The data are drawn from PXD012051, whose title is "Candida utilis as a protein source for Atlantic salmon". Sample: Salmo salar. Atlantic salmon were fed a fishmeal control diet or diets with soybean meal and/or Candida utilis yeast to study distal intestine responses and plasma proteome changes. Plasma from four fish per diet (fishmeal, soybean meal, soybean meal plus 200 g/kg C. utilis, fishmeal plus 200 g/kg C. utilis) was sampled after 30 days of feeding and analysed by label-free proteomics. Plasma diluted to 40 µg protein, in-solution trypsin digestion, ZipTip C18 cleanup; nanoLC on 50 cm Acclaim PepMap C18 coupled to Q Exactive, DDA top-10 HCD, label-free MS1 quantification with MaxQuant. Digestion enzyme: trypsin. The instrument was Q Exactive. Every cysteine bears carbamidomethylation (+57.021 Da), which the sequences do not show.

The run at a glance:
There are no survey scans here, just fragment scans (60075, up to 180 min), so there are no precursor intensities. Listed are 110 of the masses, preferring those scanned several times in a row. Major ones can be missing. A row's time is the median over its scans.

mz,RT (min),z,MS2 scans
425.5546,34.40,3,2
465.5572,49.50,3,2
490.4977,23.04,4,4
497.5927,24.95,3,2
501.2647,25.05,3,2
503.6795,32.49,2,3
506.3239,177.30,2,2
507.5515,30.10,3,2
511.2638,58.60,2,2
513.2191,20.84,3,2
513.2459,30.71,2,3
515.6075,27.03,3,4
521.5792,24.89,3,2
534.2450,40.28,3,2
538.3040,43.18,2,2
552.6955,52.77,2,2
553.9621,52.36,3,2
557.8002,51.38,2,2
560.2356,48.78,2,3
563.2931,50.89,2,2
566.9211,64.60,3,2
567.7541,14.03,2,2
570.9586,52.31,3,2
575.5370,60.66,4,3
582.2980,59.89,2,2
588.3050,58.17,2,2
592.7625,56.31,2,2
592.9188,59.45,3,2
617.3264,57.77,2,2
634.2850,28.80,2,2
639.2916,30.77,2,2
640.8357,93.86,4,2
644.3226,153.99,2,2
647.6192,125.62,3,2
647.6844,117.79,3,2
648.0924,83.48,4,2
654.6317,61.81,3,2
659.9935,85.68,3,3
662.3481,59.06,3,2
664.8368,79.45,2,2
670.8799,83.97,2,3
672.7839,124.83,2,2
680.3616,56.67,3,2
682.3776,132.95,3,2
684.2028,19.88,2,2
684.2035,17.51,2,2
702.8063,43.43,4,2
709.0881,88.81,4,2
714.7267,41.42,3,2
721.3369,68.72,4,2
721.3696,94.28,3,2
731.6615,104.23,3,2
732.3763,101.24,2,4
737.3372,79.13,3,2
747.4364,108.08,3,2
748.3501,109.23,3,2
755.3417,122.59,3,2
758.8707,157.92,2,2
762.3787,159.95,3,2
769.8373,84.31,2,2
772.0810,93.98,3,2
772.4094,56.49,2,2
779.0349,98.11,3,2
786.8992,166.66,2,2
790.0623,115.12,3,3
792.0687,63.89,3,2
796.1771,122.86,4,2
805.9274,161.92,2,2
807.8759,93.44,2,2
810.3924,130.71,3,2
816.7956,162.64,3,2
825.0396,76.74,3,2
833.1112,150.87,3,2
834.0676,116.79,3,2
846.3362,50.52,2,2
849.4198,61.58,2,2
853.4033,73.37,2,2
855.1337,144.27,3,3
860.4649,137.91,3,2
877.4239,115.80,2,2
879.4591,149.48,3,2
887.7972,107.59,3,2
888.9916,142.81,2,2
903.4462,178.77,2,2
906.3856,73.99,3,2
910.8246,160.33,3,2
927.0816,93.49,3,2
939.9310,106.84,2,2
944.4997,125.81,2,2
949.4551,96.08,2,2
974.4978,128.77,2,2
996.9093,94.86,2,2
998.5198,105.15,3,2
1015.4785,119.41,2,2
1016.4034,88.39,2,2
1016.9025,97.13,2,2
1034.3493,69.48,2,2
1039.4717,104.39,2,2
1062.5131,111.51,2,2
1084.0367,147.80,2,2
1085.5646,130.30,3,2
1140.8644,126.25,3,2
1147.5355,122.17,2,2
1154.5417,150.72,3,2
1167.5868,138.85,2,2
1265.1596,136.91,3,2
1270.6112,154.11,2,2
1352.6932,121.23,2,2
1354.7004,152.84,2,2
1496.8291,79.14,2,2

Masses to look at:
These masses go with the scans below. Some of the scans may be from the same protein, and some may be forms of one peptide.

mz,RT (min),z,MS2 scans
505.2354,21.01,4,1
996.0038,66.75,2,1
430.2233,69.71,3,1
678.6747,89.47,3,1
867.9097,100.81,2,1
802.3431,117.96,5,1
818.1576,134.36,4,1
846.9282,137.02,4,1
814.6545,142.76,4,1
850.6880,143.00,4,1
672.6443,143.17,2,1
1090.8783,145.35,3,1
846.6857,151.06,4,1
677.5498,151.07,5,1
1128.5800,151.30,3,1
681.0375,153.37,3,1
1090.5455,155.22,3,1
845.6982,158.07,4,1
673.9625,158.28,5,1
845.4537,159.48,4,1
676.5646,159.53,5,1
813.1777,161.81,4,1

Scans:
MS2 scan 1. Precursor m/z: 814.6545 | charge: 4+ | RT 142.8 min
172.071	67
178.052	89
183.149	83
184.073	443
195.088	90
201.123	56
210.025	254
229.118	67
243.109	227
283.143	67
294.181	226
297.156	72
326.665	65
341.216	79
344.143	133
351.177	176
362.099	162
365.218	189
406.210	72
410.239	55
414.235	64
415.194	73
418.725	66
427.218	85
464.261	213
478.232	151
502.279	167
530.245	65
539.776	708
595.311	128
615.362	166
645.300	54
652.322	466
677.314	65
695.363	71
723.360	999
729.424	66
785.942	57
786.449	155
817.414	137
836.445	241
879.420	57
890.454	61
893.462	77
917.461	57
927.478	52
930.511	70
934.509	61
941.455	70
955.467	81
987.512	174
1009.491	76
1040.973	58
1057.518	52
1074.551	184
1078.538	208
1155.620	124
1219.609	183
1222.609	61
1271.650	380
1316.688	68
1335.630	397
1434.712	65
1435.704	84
Marked peaks: 294.181 -> y2, 365.218 -> y3, 502.279 -> y4, 615.362 -> y5, 817.414 -> y7, 930.511 -> y8, 987.512 -> y9, 1074.551 -> y10, 1335.630 -> y13, 1434.712 -> y14, 195.088 -> b2, 351.177 -> b4, 464.261 -> b5, 595.311 -> b6, 652.322 -> b7, 326.665 -> b7++, 723.360 -> b8, 836.445 -> b9, 418.725 -> b9++, 893.462 -> b10, 1078.538 -> b12, 539.776 -> b12++, 1057.518 -> y10-NH3, 1009.491 -> b22-NH3++, 695.363 -> a8, 172.071 -> int GN, 201.123 -> int LS, 229.118 -> int DL, 243.109 -> int GNA, 341.216 -> int AVGL, 344.143 -> int DDL, 362.099 -> int MDD, 1435.704 -> y14 isotope
Likeliest peptide: HGGVIMGAIGNAVGLMDDLVGGM[+15.9949]SGLSDLHAFK
Conf.: secure, 99%
Close rivals: -

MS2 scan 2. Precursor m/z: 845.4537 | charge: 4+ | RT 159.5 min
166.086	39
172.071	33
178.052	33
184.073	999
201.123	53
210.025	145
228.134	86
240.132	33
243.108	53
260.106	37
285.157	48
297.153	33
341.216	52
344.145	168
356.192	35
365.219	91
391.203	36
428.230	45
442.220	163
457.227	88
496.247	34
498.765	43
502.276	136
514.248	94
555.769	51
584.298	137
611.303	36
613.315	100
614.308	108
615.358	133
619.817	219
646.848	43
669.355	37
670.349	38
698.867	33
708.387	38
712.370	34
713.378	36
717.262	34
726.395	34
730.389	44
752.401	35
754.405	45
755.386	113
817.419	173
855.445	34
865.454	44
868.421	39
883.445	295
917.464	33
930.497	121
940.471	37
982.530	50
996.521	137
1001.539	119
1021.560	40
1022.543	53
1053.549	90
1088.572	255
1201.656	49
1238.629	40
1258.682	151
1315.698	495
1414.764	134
Marked peaks: 365.219 -> y3, 502.276 -> y4, 615.358 -> y5, 730.389 -> y6, 817.419 -> y7, 930.497 -> y8, 1001.539 -> y9, 1088.572 -> y10, 1201.656 -> y11, 1258.682 -> y12, 1315.698 -> y13, 1414.764 -> y14, 755.386 -> b7, 883.445 -> b9, 442.220 -> b9++, 996.521 -> b10, 498.765 -> b10++, 1053.549 -> b11, 584.298 -> b12++, 1238.629 -> b13, 619.817 -> b13++, 669.355 -> b14++, 754.405 -> b16++, 712.370 -> y6-H2O, 611.303 -> b13-NH3++, 917.464 -> b19-NH3++, 855.445 -> a9, 172.071 -> int GN, 201.123 -> int LS, 228.134 -> int AVG, 243.108 -> int GNA, 260.106 -> int MGA, 285.157 -> int IGN, 341.216 -> int AVGL, 344.145 -> int IDD, 356.192 -> int AIGN, 457.227 -> int LIDD, 713.378 -> y6-H2O isotope
Likeliest peptide: KHGSTIMGAIGNAVGLIDDLVGGLSALSDLHAFK with an M+1 precursor
Conf.: secure, 99%
Close rivals: -

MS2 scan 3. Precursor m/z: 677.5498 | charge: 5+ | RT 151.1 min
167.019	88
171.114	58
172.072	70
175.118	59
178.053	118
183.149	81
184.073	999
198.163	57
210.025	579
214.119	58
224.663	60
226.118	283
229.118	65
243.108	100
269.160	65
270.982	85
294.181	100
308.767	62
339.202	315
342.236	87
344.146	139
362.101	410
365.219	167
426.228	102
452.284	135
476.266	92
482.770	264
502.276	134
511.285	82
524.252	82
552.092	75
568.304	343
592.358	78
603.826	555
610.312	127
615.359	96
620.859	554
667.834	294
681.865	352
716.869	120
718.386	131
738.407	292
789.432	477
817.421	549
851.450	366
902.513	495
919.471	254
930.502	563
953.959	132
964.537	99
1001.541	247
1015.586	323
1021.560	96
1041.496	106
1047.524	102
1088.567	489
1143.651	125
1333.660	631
Relative to scan 1, the neutral mass is about 128.12 Da heavier. The peaks in common include that scan's y2, y3, y4, y5, y7 and y8. Moved by the same mass, divided by the ion's charge: scan 1's b12++ to 603.826 (b13++ here).
Marked peaks: 294.181 -> y2, 365.219 -> y3, 502.276 -> y4, 615.359 -> y5, 817.421 -> y7, 930.502 -> y8, 592.358 -> b6, 851.450 -> b9, 426.228 -> b9++, 964.537 -> b10, 482.770 -> b10++, 1021.560 -> b11, 511.285 -> b11++, 568.304 -> b12++, 603.826 -> b13++, 681.865 -> b15++, 738.407 -> b16++, 214.119 -> int GGV, 243.108 -> int GNA, 344.146 -> int DDL, 362.101 -> int MDD
Likeliest peptide: KHGGVIMGAIGNAVGLMDDLVGGM[+15.9949]SGLSDLHAFK
Conf.: uncertain, 60%
Close rivals: KHGGVIMGAIGNAVGLM[+15.9949]DDLVGGMSGLSDLHAFK, outside chance, 30%
These differ only in where the modification sits.
Probable co-eluting peptide: IPQLIAEIMGLR, 2+, precursor 677.40. Ions: 175.118 -> y1, 339.202 -> b3, 452.284 -> b4, 476.266 -> y4, 718.386 -> y6, 902.513 -> y8, 1143.651 -> y10

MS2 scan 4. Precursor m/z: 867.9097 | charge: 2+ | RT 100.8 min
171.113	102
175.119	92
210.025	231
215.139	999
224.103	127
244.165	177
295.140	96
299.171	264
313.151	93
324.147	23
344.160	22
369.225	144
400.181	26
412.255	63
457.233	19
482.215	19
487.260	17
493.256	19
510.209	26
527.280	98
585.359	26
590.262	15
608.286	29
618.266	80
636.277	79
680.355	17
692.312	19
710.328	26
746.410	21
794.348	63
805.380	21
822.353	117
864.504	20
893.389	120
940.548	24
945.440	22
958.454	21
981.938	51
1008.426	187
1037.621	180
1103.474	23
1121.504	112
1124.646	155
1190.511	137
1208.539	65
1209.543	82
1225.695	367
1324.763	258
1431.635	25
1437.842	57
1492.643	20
Marked peaks: 215.139 -> y2, 527.280 -> y6, 636.277 -> b5, 822.353 -> b6, 893.389 -> b7, 1008.426 -> b8, 1121.504 -> b9, 1208.539 -> b10, 618.266 -> b5-H2O, 1103.474 -> b9-H2O, 1190.511 -> b10-H2O, 1431.635 -> b13-H2O, 608.286 -> a5, 313.151 -> int PGSA, 324.147 -> int HW, 482.215 -> int SHWA, 510.209 -> int HWAD, 1209.543 -> b10 isotope
Likeliest peptide: TYFSHWADLSPGSAPV
Conf.: probable, 90%
Close rivals: -

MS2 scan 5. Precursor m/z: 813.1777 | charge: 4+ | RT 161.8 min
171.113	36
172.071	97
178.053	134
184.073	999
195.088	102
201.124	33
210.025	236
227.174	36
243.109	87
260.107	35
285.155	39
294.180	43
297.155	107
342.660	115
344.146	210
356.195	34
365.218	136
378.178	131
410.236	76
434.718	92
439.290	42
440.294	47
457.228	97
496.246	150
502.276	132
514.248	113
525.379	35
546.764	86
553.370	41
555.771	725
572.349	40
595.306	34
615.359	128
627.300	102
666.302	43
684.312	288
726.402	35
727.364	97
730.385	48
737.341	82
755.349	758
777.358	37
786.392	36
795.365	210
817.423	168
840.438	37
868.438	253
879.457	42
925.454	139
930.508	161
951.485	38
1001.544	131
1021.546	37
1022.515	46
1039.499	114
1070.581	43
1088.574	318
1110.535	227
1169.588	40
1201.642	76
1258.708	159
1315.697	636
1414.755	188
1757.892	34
Marked peaks: 294.180 -> y2, 365.218 -> y3, 502.276 -> y4, 615.359 -> y5, 730.385 -> y6, 817.423 -> y7, 930.508 -> y8, 1001.544 -> y9, 1088.574 -> y10, 1201.642 -> y11, 1315.697 -> y13, 1414.755 -> y14, 1757.892 -> y17, 879.457 -> y17++, 1070.581 -> y21++, 195.088 -> b2, 496.246 -> b5, 627.300 -> b6, 684.312 -> b7, 342.660 -> b7++, 755.349 -> b8, 378.178 -> b8++, 868.438 -> b9, 434.718 -> b9++, 925.454 -> b10, 1039.499 -> b11, 1110.535 -> b12, 555.771 -> b12++, 666.302 -> b7-H2O, 737.341 -> b8-H2O, 546.764 -> b12-H2O++, 840.438 -> a9, 171.113 -> int IG, 172.071 -> int GN, 201.124 -> int LS, 227.174 -> int LI, 243.109 -> int GNA, 260.107 -> int MGA, 285.155 -> int IGN, 344.146 -> int IDD, 356.195 -> int AIGN, 457.228 -> int LIDD
Likeliest peptide: HGSTIMGAIGNAVGLIDDLVGGLSALSDLHAFK
Conf.: secure, 99%
Close rivals: -

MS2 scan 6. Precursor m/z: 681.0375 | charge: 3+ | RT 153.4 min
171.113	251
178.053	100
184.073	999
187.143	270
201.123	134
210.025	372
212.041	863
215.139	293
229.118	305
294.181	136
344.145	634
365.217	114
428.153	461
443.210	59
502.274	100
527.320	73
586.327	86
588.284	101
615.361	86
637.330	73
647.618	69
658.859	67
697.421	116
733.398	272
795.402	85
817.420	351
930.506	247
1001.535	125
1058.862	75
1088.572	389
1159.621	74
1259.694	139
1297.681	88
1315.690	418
Compared with scan 5, the neutral mass is about 1208.59 Da lighter. Recurring here: that scan's y3, y4, y5, y7, y8, y9, y10 and y13.
Marked peaks: 294.181 -> y2, 365.217 -> y3, 502.274 -> y4, 615.361 -> y5, 817.420 -> y7, 930.506 -> y8, 1001.535 -> y9, 1088.572 -> y10, 1315.690 -> y13, 171.113 -> b2, 1297.681 -> y13-H2O, 344.145 -> int IDD, 443.210 -> int DDLV
Likeliest peptide: GLIDDLVGGLSALSDLHAFK
Conf.: secure, 99%
Close rivals: -

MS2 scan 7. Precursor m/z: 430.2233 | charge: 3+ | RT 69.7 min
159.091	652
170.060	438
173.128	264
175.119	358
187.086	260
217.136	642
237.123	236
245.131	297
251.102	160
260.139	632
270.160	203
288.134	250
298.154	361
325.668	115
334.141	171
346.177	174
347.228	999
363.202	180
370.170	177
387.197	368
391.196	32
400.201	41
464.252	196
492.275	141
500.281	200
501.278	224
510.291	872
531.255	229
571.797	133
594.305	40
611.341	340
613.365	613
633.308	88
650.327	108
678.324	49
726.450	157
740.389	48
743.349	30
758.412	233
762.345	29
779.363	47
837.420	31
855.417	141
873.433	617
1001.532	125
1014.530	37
Marked peaks: 347.228 -> y3, 510.291 -> y4, 611.341 -> y5, 758.412 -> y6, 873.433 -> y7, 1001.532 -> y8, 594.305 -> y9++, 288.134 -> b2, 531.255 -> b4, 678.324 -> b5, 779.363 -> b6, 492.275 -> y4-H2O, 740.389 -> y6-H2O, 855.417 -> y7-H2O, 762.345 -> b6-NH3, 260.139 -> a2, 650.327 -> a5, 251.102 -> int YS, 391.196 -> int KDF, 159.091 -> Imm-W
Likeliest peptide: TWKDFTYSLK
Conf.: secure, 99%
Close rivals: -

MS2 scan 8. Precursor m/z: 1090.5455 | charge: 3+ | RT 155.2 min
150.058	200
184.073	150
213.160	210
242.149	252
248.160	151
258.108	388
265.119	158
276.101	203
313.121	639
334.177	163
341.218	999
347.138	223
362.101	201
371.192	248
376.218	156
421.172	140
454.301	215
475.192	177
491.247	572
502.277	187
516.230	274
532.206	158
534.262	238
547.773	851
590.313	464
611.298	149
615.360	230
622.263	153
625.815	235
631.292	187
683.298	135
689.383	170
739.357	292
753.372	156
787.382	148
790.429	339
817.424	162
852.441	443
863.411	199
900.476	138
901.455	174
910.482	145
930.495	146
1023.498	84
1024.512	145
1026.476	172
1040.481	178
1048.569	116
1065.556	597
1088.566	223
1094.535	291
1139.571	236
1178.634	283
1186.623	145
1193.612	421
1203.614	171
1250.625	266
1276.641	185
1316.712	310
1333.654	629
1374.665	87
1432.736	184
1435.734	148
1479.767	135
Marked peaks: 502.277 -> y4, 615.360 -> y5, 817.424 -> y7, 930.495 -> y8, 1088.566 -> y10, 1276.641 -> y12, 1333.654 -> y13, 1432.736 -> y14, 611.298 -> b6, 739.357 -> b8, 852.441 -> b9, 1023.498 -> b11, 1094.535 -> b12, 547.773 -> b12++, 1193.612 -> b13, 1250.625 -> b14, 625.815 -> b14++, 1186.623 -> b14-CH4SO, 242.149 -> int GAI, 276.101 -> int M[+15.9949]GA, 341.218 -> int AVGL, 347.138 -> int GMSA, 362.101 -> int MDD
Likeliest peptide: HGGVIM[+15.9949]GAIGNAVGLMDDLVGGMSALSDLHAFK
Conf.: probable, 90%
Close rivals: -

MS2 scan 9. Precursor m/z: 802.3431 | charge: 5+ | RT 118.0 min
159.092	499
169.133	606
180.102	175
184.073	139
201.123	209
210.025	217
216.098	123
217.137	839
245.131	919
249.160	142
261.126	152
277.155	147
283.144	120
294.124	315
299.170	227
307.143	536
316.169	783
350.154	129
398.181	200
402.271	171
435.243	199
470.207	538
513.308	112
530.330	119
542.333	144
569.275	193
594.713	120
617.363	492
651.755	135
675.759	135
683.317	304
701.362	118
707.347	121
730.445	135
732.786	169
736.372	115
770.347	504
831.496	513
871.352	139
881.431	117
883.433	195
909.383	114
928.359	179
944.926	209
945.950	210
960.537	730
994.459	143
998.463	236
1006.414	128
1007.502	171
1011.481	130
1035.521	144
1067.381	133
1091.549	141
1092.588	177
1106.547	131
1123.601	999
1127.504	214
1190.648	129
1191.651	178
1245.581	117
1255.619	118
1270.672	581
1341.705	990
Marked peaks: 307.143 -> y2, 470.207 -> y3, 569.275 -> y4, 683.317 -> y5, 770.347 -> y6, 883.433 -> y7, 998.463 -> y8, 1127.504 -> y9, 944.926 -> y16++, 994.459 -> y17++, 398.181 -> b3, 594.713 -> b9++, 732.786 -> b11++, 928.359 -> b14++, 159.092 -> Imm-W
Likeliest peptide: NPWSCDCHMLYLYDYVAEHGHMVEDLSNVYCK with an M+2 precursor
Conf.: probable, 90%
Close rivals: -

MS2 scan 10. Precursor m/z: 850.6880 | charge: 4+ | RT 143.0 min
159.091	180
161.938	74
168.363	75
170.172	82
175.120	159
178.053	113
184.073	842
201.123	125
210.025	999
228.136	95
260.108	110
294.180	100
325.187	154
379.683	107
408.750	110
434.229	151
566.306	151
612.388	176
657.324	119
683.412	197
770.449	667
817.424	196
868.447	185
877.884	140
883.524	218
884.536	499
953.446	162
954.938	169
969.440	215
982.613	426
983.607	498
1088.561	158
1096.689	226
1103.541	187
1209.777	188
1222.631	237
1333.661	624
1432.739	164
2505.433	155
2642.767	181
Marked peaks: 294.180 -> y2, 817.424 -> y7, 1088.561 -> y10, 1333.661 -> y13, 1432.739 -> y14, 434.229 -> b9++, 1222.631 -> b13
Likeliest peptide: KHGGVIM[+15.9949]GAIGNAVGLMDDLVGGMSALSDLHAFK with an M+2 precursor
Conf.: uncertain, 55%
Close rivals: something unlisted, uncertain, 45%

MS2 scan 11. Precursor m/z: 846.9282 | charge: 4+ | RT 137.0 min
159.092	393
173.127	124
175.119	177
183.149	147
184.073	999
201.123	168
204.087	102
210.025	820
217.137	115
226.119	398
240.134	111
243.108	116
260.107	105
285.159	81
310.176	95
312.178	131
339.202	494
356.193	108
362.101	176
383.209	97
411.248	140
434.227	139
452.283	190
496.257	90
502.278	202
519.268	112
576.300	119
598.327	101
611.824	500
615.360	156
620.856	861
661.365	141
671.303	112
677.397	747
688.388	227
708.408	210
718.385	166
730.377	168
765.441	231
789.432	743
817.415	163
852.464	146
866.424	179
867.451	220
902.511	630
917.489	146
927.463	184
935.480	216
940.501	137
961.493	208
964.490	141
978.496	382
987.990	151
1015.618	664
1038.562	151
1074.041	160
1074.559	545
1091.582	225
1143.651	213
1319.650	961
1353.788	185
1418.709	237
Marked peaks: 502.278 -> y4, 615.360 -> y5, 730.377 -> y6, 817.415 -> y7, 1074.559 -> y10, 1319.650 -> y13, 1418.709 -> y14, 867.451 -> b9, 434.227 -> b9++, 576.300 -> b12++, 611.824 -> b13++, 661.365 -> b14++, 961.493 -> b30+++, 598.327 -> y5-NH3, 243.108 -> int GNA, 356.193 -> int AIGN, 362.101 -> int MDD
Likeliest peptide: KHGGVIM[+15.9949]GAIGNAVGLMDDLVGGMSGLSDLHAFK with an M+1 precursor
Conf.: probable, 85%
Close rivals: something unlisted, outside chance, 15%

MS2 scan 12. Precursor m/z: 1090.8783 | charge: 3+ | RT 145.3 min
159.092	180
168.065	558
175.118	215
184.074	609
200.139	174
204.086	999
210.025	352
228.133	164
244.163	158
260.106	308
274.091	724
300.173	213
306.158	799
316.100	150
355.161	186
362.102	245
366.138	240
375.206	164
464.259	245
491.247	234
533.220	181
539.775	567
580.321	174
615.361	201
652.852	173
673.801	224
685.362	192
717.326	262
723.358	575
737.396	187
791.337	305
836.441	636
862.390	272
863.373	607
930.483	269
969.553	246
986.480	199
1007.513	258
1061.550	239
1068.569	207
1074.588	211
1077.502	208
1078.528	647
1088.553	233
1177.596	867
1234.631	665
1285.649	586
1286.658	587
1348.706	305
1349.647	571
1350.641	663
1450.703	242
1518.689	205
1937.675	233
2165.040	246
Marked peaks: 615.361 -> y5, 1349.647 -> y13, 464.259 -> b5, 723.358 -> b8, 836.441 -> b9, 1007.513 -> b11, 539.775 -> b12++, 1234.631 -> b14, 1285.649 -> y13-CH4SO, 228.133 -> int AVG, 260.106 -> int MGA, 362.102 -> int MDD, 1286.658 -> y13-CH4SO isotope, 1350.641 -> y13 isotope
Likeliest peptide: HGGVIMGAIGNAVGLMDDLVGGM[+15.9949]SALSDLHAFK with an M+1 precursor
Conf.: probable, 90%
Close rivals: -

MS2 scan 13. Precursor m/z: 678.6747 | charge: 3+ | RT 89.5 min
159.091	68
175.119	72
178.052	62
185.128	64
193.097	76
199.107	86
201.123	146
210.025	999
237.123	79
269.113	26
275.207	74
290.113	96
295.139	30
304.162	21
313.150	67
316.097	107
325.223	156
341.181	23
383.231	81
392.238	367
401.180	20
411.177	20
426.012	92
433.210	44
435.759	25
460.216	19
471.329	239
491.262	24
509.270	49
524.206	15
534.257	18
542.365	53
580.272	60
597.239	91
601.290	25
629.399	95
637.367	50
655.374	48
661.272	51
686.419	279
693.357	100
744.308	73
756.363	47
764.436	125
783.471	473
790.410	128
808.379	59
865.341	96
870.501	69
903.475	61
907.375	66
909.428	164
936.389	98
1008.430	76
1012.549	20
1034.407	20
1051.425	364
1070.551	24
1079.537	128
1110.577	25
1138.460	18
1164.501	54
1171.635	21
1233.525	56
Marked peaks: 275.207 -> y2, 471.329 -> y4, 542.365 -> y5, 629.399 -> y6, 686.419 -> y7, 783.471 -> y8, 392.238 -> y8++, 870.501 -> y9, 435.759 -> y9++, 790.410 -> y15++, 936.389 -> b7, 1051.425 -> b8, 1164.501 -> b9, 383.231 -> y8-H2O++, 290.113 -> b2-H2O, 661.272 -> b5-H2O, 1233.525 -> b10-H2O, 201.123 -> int LS, 313.150 -> int PGSA, 325.223 -> int PVK, 411.177 -> int SHW, 509.270 -> int PGSAPV, 159.091 -> Imm-W
Likeliest peptide: [+43.0058]-TYFSHWADLSPGSAPVKK
Conf.: probable, 90%
Close rivals: -

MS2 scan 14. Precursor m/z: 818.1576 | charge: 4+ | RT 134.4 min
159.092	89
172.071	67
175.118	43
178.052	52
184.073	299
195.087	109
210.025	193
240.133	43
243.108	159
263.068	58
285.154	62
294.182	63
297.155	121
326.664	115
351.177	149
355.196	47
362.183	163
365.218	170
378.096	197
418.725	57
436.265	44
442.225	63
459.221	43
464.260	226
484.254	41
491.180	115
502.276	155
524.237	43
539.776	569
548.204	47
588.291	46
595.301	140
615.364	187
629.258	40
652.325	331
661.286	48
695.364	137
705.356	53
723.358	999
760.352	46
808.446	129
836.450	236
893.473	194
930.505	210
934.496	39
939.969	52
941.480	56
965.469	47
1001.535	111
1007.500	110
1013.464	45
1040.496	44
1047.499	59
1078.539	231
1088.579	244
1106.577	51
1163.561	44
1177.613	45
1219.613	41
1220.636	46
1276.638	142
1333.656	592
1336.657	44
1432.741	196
The same neutral mass as scan 8, at another charge, but 21 min earlier. A modification may sit on another residue here, which would move the fragments between the two sites. Recurring here: scan 8's y4, y5, y8, y10, y12 and y13.
Marked peaks: 294.182 -> y2, 365.218 -> y3, 502.276 -> y4, 615.364 -> y5, 930.505 -> y8, 1001.535 -> y9, 1088.579 -> y10, 1219.613 -> y11, 1276.638 -> y12, 1333.656 -> y13, 195.087 -> b2, 351.177 -> b4, 464.260 -> b5, 595.301 -> b6, 652.325 -> b7, 326.664 -> b7++, 723.358 -> b8, 362.183 -> b8++, 836.450 -> b9, 418.725 -> b9++, 893.473 -> b10, 1007.500 -> b11, 1078.539 -> b12, 539.776 -> b12++, 1177.613 -> b13, 705.356 -> b8-H2O, 436.265 -> a5, 695.364 -> a8, 808.446 -> a9, 172.071 -> int GN, 243.108 -> int GNA, 263.068 -> int M[+15.9949]D, 285.154 -> int IGN, 378.096 -> int M[+15.9949]DD, 491.180 -> int LM[+15.9949]DD
Likeliest peptide: HGGVIMGAIGNAVGLM[+15.9949]DDLVGGMSALSDLHAFK
Conf.: secure, 99%
Close rivals: -

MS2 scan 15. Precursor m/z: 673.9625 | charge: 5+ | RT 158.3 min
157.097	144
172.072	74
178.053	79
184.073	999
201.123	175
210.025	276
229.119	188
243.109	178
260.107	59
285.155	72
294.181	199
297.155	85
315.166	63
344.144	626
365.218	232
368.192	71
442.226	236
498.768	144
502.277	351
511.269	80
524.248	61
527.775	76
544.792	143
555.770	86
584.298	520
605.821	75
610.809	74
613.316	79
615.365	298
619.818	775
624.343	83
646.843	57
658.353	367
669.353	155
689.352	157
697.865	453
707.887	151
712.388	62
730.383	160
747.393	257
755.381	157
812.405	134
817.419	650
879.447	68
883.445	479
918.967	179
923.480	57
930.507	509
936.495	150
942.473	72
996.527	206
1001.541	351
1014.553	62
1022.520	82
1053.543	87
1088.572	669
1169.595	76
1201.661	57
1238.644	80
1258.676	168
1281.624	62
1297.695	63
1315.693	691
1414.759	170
Marked peaks: 294.181 -> y2, 365.218 -> y3, 502.277 -> y4, 615.365 -> y5, 730.383 -> y6, 817.419 -> y7, 930.507 -> y8, 1001.541 -> y9, 1088.572 -> y10, 544.792 -> y10++, 1201.661 -> y11, 1258.676 -> y12, 1315.693 -> y13, 658.353 -> y13++, 1414.759 -> y14, 707.887 -> y14++, 879.447 -> y17++, 1014.553 -> y31+++, 511.269 -> b5, 624.343 -> b6, 755.381 -> b7, 812.405 -> b8, 883.445 -> b9, 442.226 -> b9++, 996.527 -> b10, 498.768 -> b10++, 1053.543 -> b11, 584.298 -> b12++, 1238.644 -> b13, 619.818 -> b13++, 669.353 -> b14++, 697.865 -> b15++, 747.393 -> b16++, 918.967 -> b19++, 712.388 -> y6-H2O, 1297.695 -> y13-H2O, 610.809 -> b13-H2O++, 689.352 -> b15-NH3++, 157.097 -> int VG, 172.072 -> int GN, 201.123 -> int LS, 229.119 -> int ID, 243.109 -> int GNA, 260.107 -> int MGA, 285.155 -> int IGN, 315.166 -> int GGLS, 344.144 -> int IDD
Likeliest peptide: KHGSTIMGAIGNAVGVIDDLVGGLSALSDLHAFK with an M+2 precursor
Conf.: secure, 99%
Close rivals: -

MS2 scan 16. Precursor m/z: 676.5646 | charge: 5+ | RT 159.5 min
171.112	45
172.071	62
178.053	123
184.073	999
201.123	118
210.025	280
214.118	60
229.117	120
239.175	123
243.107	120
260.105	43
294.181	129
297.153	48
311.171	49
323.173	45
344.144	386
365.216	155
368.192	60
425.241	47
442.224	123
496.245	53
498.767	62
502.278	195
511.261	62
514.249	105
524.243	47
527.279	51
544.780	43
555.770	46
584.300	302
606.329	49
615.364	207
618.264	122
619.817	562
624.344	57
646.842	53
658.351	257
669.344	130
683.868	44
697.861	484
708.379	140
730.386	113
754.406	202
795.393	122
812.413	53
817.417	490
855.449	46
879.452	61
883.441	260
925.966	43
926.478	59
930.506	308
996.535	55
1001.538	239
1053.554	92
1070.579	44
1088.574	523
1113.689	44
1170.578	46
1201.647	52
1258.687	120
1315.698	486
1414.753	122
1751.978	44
Marked peaks: 294.181 -> y2, 365.216 -> y3, 502.278 -> y4, 615.364 -> y5, 730.386 -> y6, 817.417 -> y7, 930.506 -> y8, 1001.538 -> y9, 1088.574 -> y10, 544.780 -> y10++, 1201.647 -> y11, 1258.687 -> y12, 1315.698 -> y13, 658.351 -> y13++, 1414.753 -> y14, 879.452 -> y17++, 1070.579 -> y21++, 511.261 -> b5, 624.344 -> b6, 812.413 -> b8, 883.441 -> b9, 442.224 -> b9++, 996.535 -> b10, 498.767 -> b10++, 1053.554 -> b11, 527.279 -> b11++, 584.300 -> b12++, 619.817 -> b13++, 669.344 -> b14++, 697.861 -> b15++, 754.406 -> b16++, 925.966 -> b19++, 606.329 -> b6-H2O, 795.393 -> b8-NH3, 855.449 -> a9, 171.112 -> int IG, 172.071 -> int GN, 201.123 -> int LS, 214.118 -> int VGG, 229.117 -> int ID, 243.107 -> int GNA, 260.105 -> int MGA, 344.144 -> int IDD
Likeliest peptide: KHGSTIMGAIGNAVGLIDDLVGGLSALSDLHAFK with an M+1 precursor
Conf.: secure, 99%
Close rivals: -

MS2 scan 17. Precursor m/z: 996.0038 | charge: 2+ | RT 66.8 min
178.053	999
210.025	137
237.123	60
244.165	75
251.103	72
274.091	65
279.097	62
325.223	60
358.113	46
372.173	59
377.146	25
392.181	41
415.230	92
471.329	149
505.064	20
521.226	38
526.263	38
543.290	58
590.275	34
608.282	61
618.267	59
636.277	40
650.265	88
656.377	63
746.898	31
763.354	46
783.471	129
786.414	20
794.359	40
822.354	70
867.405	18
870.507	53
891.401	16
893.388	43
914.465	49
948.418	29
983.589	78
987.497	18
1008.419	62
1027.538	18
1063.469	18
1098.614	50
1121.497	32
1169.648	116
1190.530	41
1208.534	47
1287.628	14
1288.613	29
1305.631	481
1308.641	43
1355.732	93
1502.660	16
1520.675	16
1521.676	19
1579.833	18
Compared with scan 13, the neutral mass is about 43.01 Da lighter. Shared peaks include scan 13's y4, y8 and y9. Shifted by that mass: that scan's b7 to 893.388, b8 to 1008.419, b9 to 1121.497.
Marked peaks: 471.329 -> y4, 783.471 -> y8, 870.507 -> y9, 983.589 -> y10, 1098.614 -> y11, 1169.648 -> y12, 1355.732 -> y13, 746.898 -> y14++, 1579.833 -> y15, 636.277 -> b5, 822.354 -> b6, 893.388 -> b7, 1008.419 -> b8, 1121.497 -> b9, 1208.534 -> b10, 1520.675 -> b14, 618.267 -> b5-H2O, 1190.530 -> b10-H2O, 1502.660 -> b14-H2O, 237.123 -> a2, 608.282 -> a5, 794.359 -> a6, 987.497 -> parent-NH3++, 325.223 -> int PVK, 1521.676 -> b14 isotope
Likeliest peptide: TYFSHWADLSPGSAPVKK
Conf.: secure, 99%
Close rivals: -

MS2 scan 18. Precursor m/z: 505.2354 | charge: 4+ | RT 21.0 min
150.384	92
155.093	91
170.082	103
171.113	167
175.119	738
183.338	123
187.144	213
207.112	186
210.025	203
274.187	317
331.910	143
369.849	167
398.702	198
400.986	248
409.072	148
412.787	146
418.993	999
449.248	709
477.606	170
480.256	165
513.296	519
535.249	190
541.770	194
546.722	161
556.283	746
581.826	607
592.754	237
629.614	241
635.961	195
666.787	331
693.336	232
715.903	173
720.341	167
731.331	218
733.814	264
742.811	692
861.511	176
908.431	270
Marked peaks: 556.283 -> y5, 693.336 -> y6, 592.754 -> y11++, 742.811 -> y15++, 171.113 -> b2, 731.331 -> b15++, 733.814 -> y15-H2O++
Likeliest peptide: LGSFKDGGAGDSMTHHSGQK with an M+1 precursor
Conf.: probable, 90%
Close rivals: -

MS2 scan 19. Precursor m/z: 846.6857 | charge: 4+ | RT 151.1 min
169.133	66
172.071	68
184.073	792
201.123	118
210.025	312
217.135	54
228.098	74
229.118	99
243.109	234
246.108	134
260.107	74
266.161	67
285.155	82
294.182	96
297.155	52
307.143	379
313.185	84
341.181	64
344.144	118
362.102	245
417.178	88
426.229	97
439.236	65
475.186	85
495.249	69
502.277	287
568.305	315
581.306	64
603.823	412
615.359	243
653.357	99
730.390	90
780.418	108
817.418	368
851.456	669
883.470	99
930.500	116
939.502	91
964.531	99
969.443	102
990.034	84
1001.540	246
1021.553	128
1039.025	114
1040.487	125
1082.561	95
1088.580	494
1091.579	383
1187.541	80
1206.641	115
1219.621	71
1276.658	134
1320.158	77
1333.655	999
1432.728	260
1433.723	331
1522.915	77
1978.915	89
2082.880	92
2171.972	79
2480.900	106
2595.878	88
Marked peaks: 294.182 -> y2, 502.277 -> y4, 615.359 -> y5, 730.390 -> y6, 817.418 -> y7, 930.500 -> y8, 266.161 -> b2, 780.418 -> b8, 851.456 -> b9, 426.229 -> b9++, 964.531 -> b10, 1021.553 -> b11, 568.305 -> b12++, 1206.641 -> b13, 603.823 -> b13++, 653.357 -> b14++, 243.109 -> int GNA, 260.107 -> int MGA, 285.155 -> int IGN, 344.144 -> int DDL, 362.102 -> int MDD, 417.178 -> int GLMD, 475.186 -> int LMDD
Likeliest peptide: KHGGVIMGAIGNAVGLMDDLVGGM[+15.9949]SGLSDLHAFK
Conf.: uncertain, 50%
Close rivals: KHGGVIMGAIGNAVGLM[+15.9949]DDLVGGMSGLSDLHAFK, uncertain, 40%
These differ only in where the modification sits.

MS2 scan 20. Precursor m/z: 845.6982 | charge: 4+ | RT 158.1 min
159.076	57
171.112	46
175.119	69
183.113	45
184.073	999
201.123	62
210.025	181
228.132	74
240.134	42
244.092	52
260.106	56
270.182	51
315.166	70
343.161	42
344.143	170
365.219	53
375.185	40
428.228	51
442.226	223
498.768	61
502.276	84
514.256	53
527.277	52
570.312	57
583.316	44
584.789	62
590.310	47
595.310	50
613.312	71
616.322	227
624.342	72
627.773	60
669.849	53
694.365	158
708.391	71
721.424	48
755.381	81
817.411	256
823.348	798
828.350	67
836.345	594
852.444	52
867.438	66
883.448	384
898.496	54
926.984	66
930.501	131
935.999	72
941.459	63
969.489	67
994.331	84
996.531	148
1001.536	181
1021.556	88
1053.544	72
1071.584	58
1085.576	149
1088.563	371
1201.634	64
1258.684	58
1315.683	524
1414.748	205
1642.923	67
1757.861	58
Marked peaks: 365.219 -> y3, 183.113 -> y3++, 502.276 -> y4, 817.411 -> y7, 930.501 -> y8, 1001.536 -> y9, 1088.563 -> y10, 1201.634 -> y11, 1258.684 -> y12, 1315.683 -> y13, 1414.748 -> y14, 1757.861 -> y17, 935.999 -> y18++, 624.342 -> b6, 755.381 -> b16++, 926.984 -> y18-H2O++, 228.132 -> int AVG, 270.182 -> int GVI, 315.166 -> int GGLS, 344.143 -> int IDD
Likeliest peptide: KHGSTIM[+15.9949]GAIGNAVGVIDDLVGGLSALSDLHAFK
Conf.: probable, 90%
Close rivals: -

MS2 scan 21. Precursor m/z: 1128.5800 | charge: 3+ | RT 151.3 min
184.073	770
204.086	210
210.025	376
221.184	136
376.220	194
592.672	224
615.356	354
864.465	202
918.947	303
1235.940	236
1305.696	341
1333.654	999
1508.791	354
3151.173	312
Marked peaks: 615.356 -> y5, 1333.654 -> y13, 1305.696 -> b14, 918.947 -> b19++
Likeliest peptide: KHGGVIMGAIGNAVGLMDDLVGGMSALSDLHAFK with an M+2 precursor
Conf.: uncertain, 60%
Close rivals: something unlisted, uncertain, 40%

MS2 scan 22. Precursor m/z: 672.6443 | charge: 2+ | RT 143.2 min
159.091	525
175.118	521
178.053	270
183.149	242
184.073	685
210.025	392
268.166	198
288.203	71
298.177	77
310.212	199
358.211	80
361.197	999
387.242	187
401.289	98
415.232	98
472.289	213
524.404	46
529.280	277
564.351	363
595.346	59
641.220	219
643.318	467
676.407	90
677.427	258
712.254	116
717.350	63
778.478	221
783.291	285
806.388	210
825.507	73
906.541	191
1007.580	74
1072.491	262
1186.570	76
Marked peaks: nothing assigned
Likeliest peptide: unidentified

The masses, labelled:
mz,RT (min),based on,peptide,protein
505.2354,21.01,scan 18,LGSFKDGGAGDSMTHHSGQK with an M+1 precursor,Microfibril-associated glycoprotein 4 isoform X2 (A0A1S3QFM1)
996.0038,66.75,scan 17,TYFSHWADLSPGSAPVKK,hba (or a close relative)
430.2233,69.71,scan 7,TWKDFTYSLK,Microfibril-associated glycoprotein 4 isoform X2 (A0A1S3QFM1)
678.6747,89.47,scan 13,[+43.0058]-TYFSHWADLSPGSAPVKK,hba (or a close relative)
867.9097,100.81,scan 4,TYFSHWADLSPGSAPV,hba (or a close relative)
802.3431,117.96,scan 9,NPWSCDCHMLYLYDYVAEHGHMVEDLSNVYCK with an M+2 precursor,Carboxypeptidase N subunit 2 (A0A1S3QZ02)
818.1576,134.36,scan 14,HGGVIMGAIGNAVGLM[+15.9949]DDLVGGMSALSDLHAFK,a variant or close relative of hba
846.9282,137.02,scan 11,KHGGVIM[+15.9949]GAIGNAVGLMDDLVGGMSGLSDLHAFK with an M+1 precursor,hba (or a close relative)
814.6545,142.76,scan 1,HGGVIMGAIGNAVGLMDDLVGGM[+15.9949]SGLSDLHAFK,hba (or a close relative)
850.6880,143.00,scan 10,KHGGVIM[+15.9949]GAIGNAVGLMDDLVGGMSALSDLHAFK with an M+2 precursor (uncertain),"a variant or close relative of hba, if the peptide is right"
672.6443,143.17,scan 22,no label,-
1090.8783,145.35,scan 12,HGGVIMGAIGNAVGLMDDLVGGM[+15.9949]SALSDLHAFK with an M+1 precursor,a variant or close relative of hba
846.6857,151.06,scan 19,KHGGVIMGAIGNAVGLMDDLVGGM[+15.9949]SGLSDLHAFK (site uncertain),hba (or a close relative)
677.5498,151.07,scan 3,KHGGVIMGAIGNAVGLMDDLVGGM[+15.9949]SGLSDLHAFK (site uncertain),hba (or a close relative)
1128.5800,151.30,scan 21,KHGGVIMGAIGNAVGLMDDLVGGMSALSDLHAFK with an M+2 precursor (uncertain),"a variant or close relative of hba, if the peptide is right"
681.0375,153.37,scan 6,GLIDDLVGGLSALSDLHAFK,a variant or close relative of hba
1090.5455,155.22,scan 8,HGGVIM[+15.9949]GAIGNAVGLMDDLVGGMSALSDLHAFK,a variant or close relative of hba
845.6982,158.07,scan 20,KHGSTIM[+15.9949]GAIGNAVGVIDDLVGGLSALSDLHAFK,a variant or close relative of hba
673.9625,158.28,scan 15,KHGSTIMGAIGNAVGVIDDLVGGLSALSDLHAFK with an M+2 precursor,a variant or close relative of hba
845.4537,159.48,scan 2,KHGSTIMGAIGNAVGLIDDLVGGLSALSDLHAFK with an M+1 precursor,a variant or close relative of hba
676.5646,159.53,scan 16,KHGSTIMGAIGNAVGLIDDLVGGLSALSDLHAFK with an M+1 precursor,a variant or close relative of hba
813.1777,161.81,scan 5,HGSTIMGAIGNAVGLIDDLVGGLSALSDLHAFK,a variant or close relative of hba

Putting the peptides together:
- Scans 1, 2, 3, 4, 5, 6, 8, 11, 12, 13, 14, 15, 16, 17, 19 and 20: 9 peptides of Hemoglobin subunit alpha (hba, P11251) or of its close relatives. Scans 10 and 21 may belong here too.
- Scans 7 and 18: 2 peptides of Microfibril-associated glycoprotein 4 isoform X2 (LOC106591551, A0A1S3QFM1). These scans cover residues 146-165 and 217-226 of its 237 residues.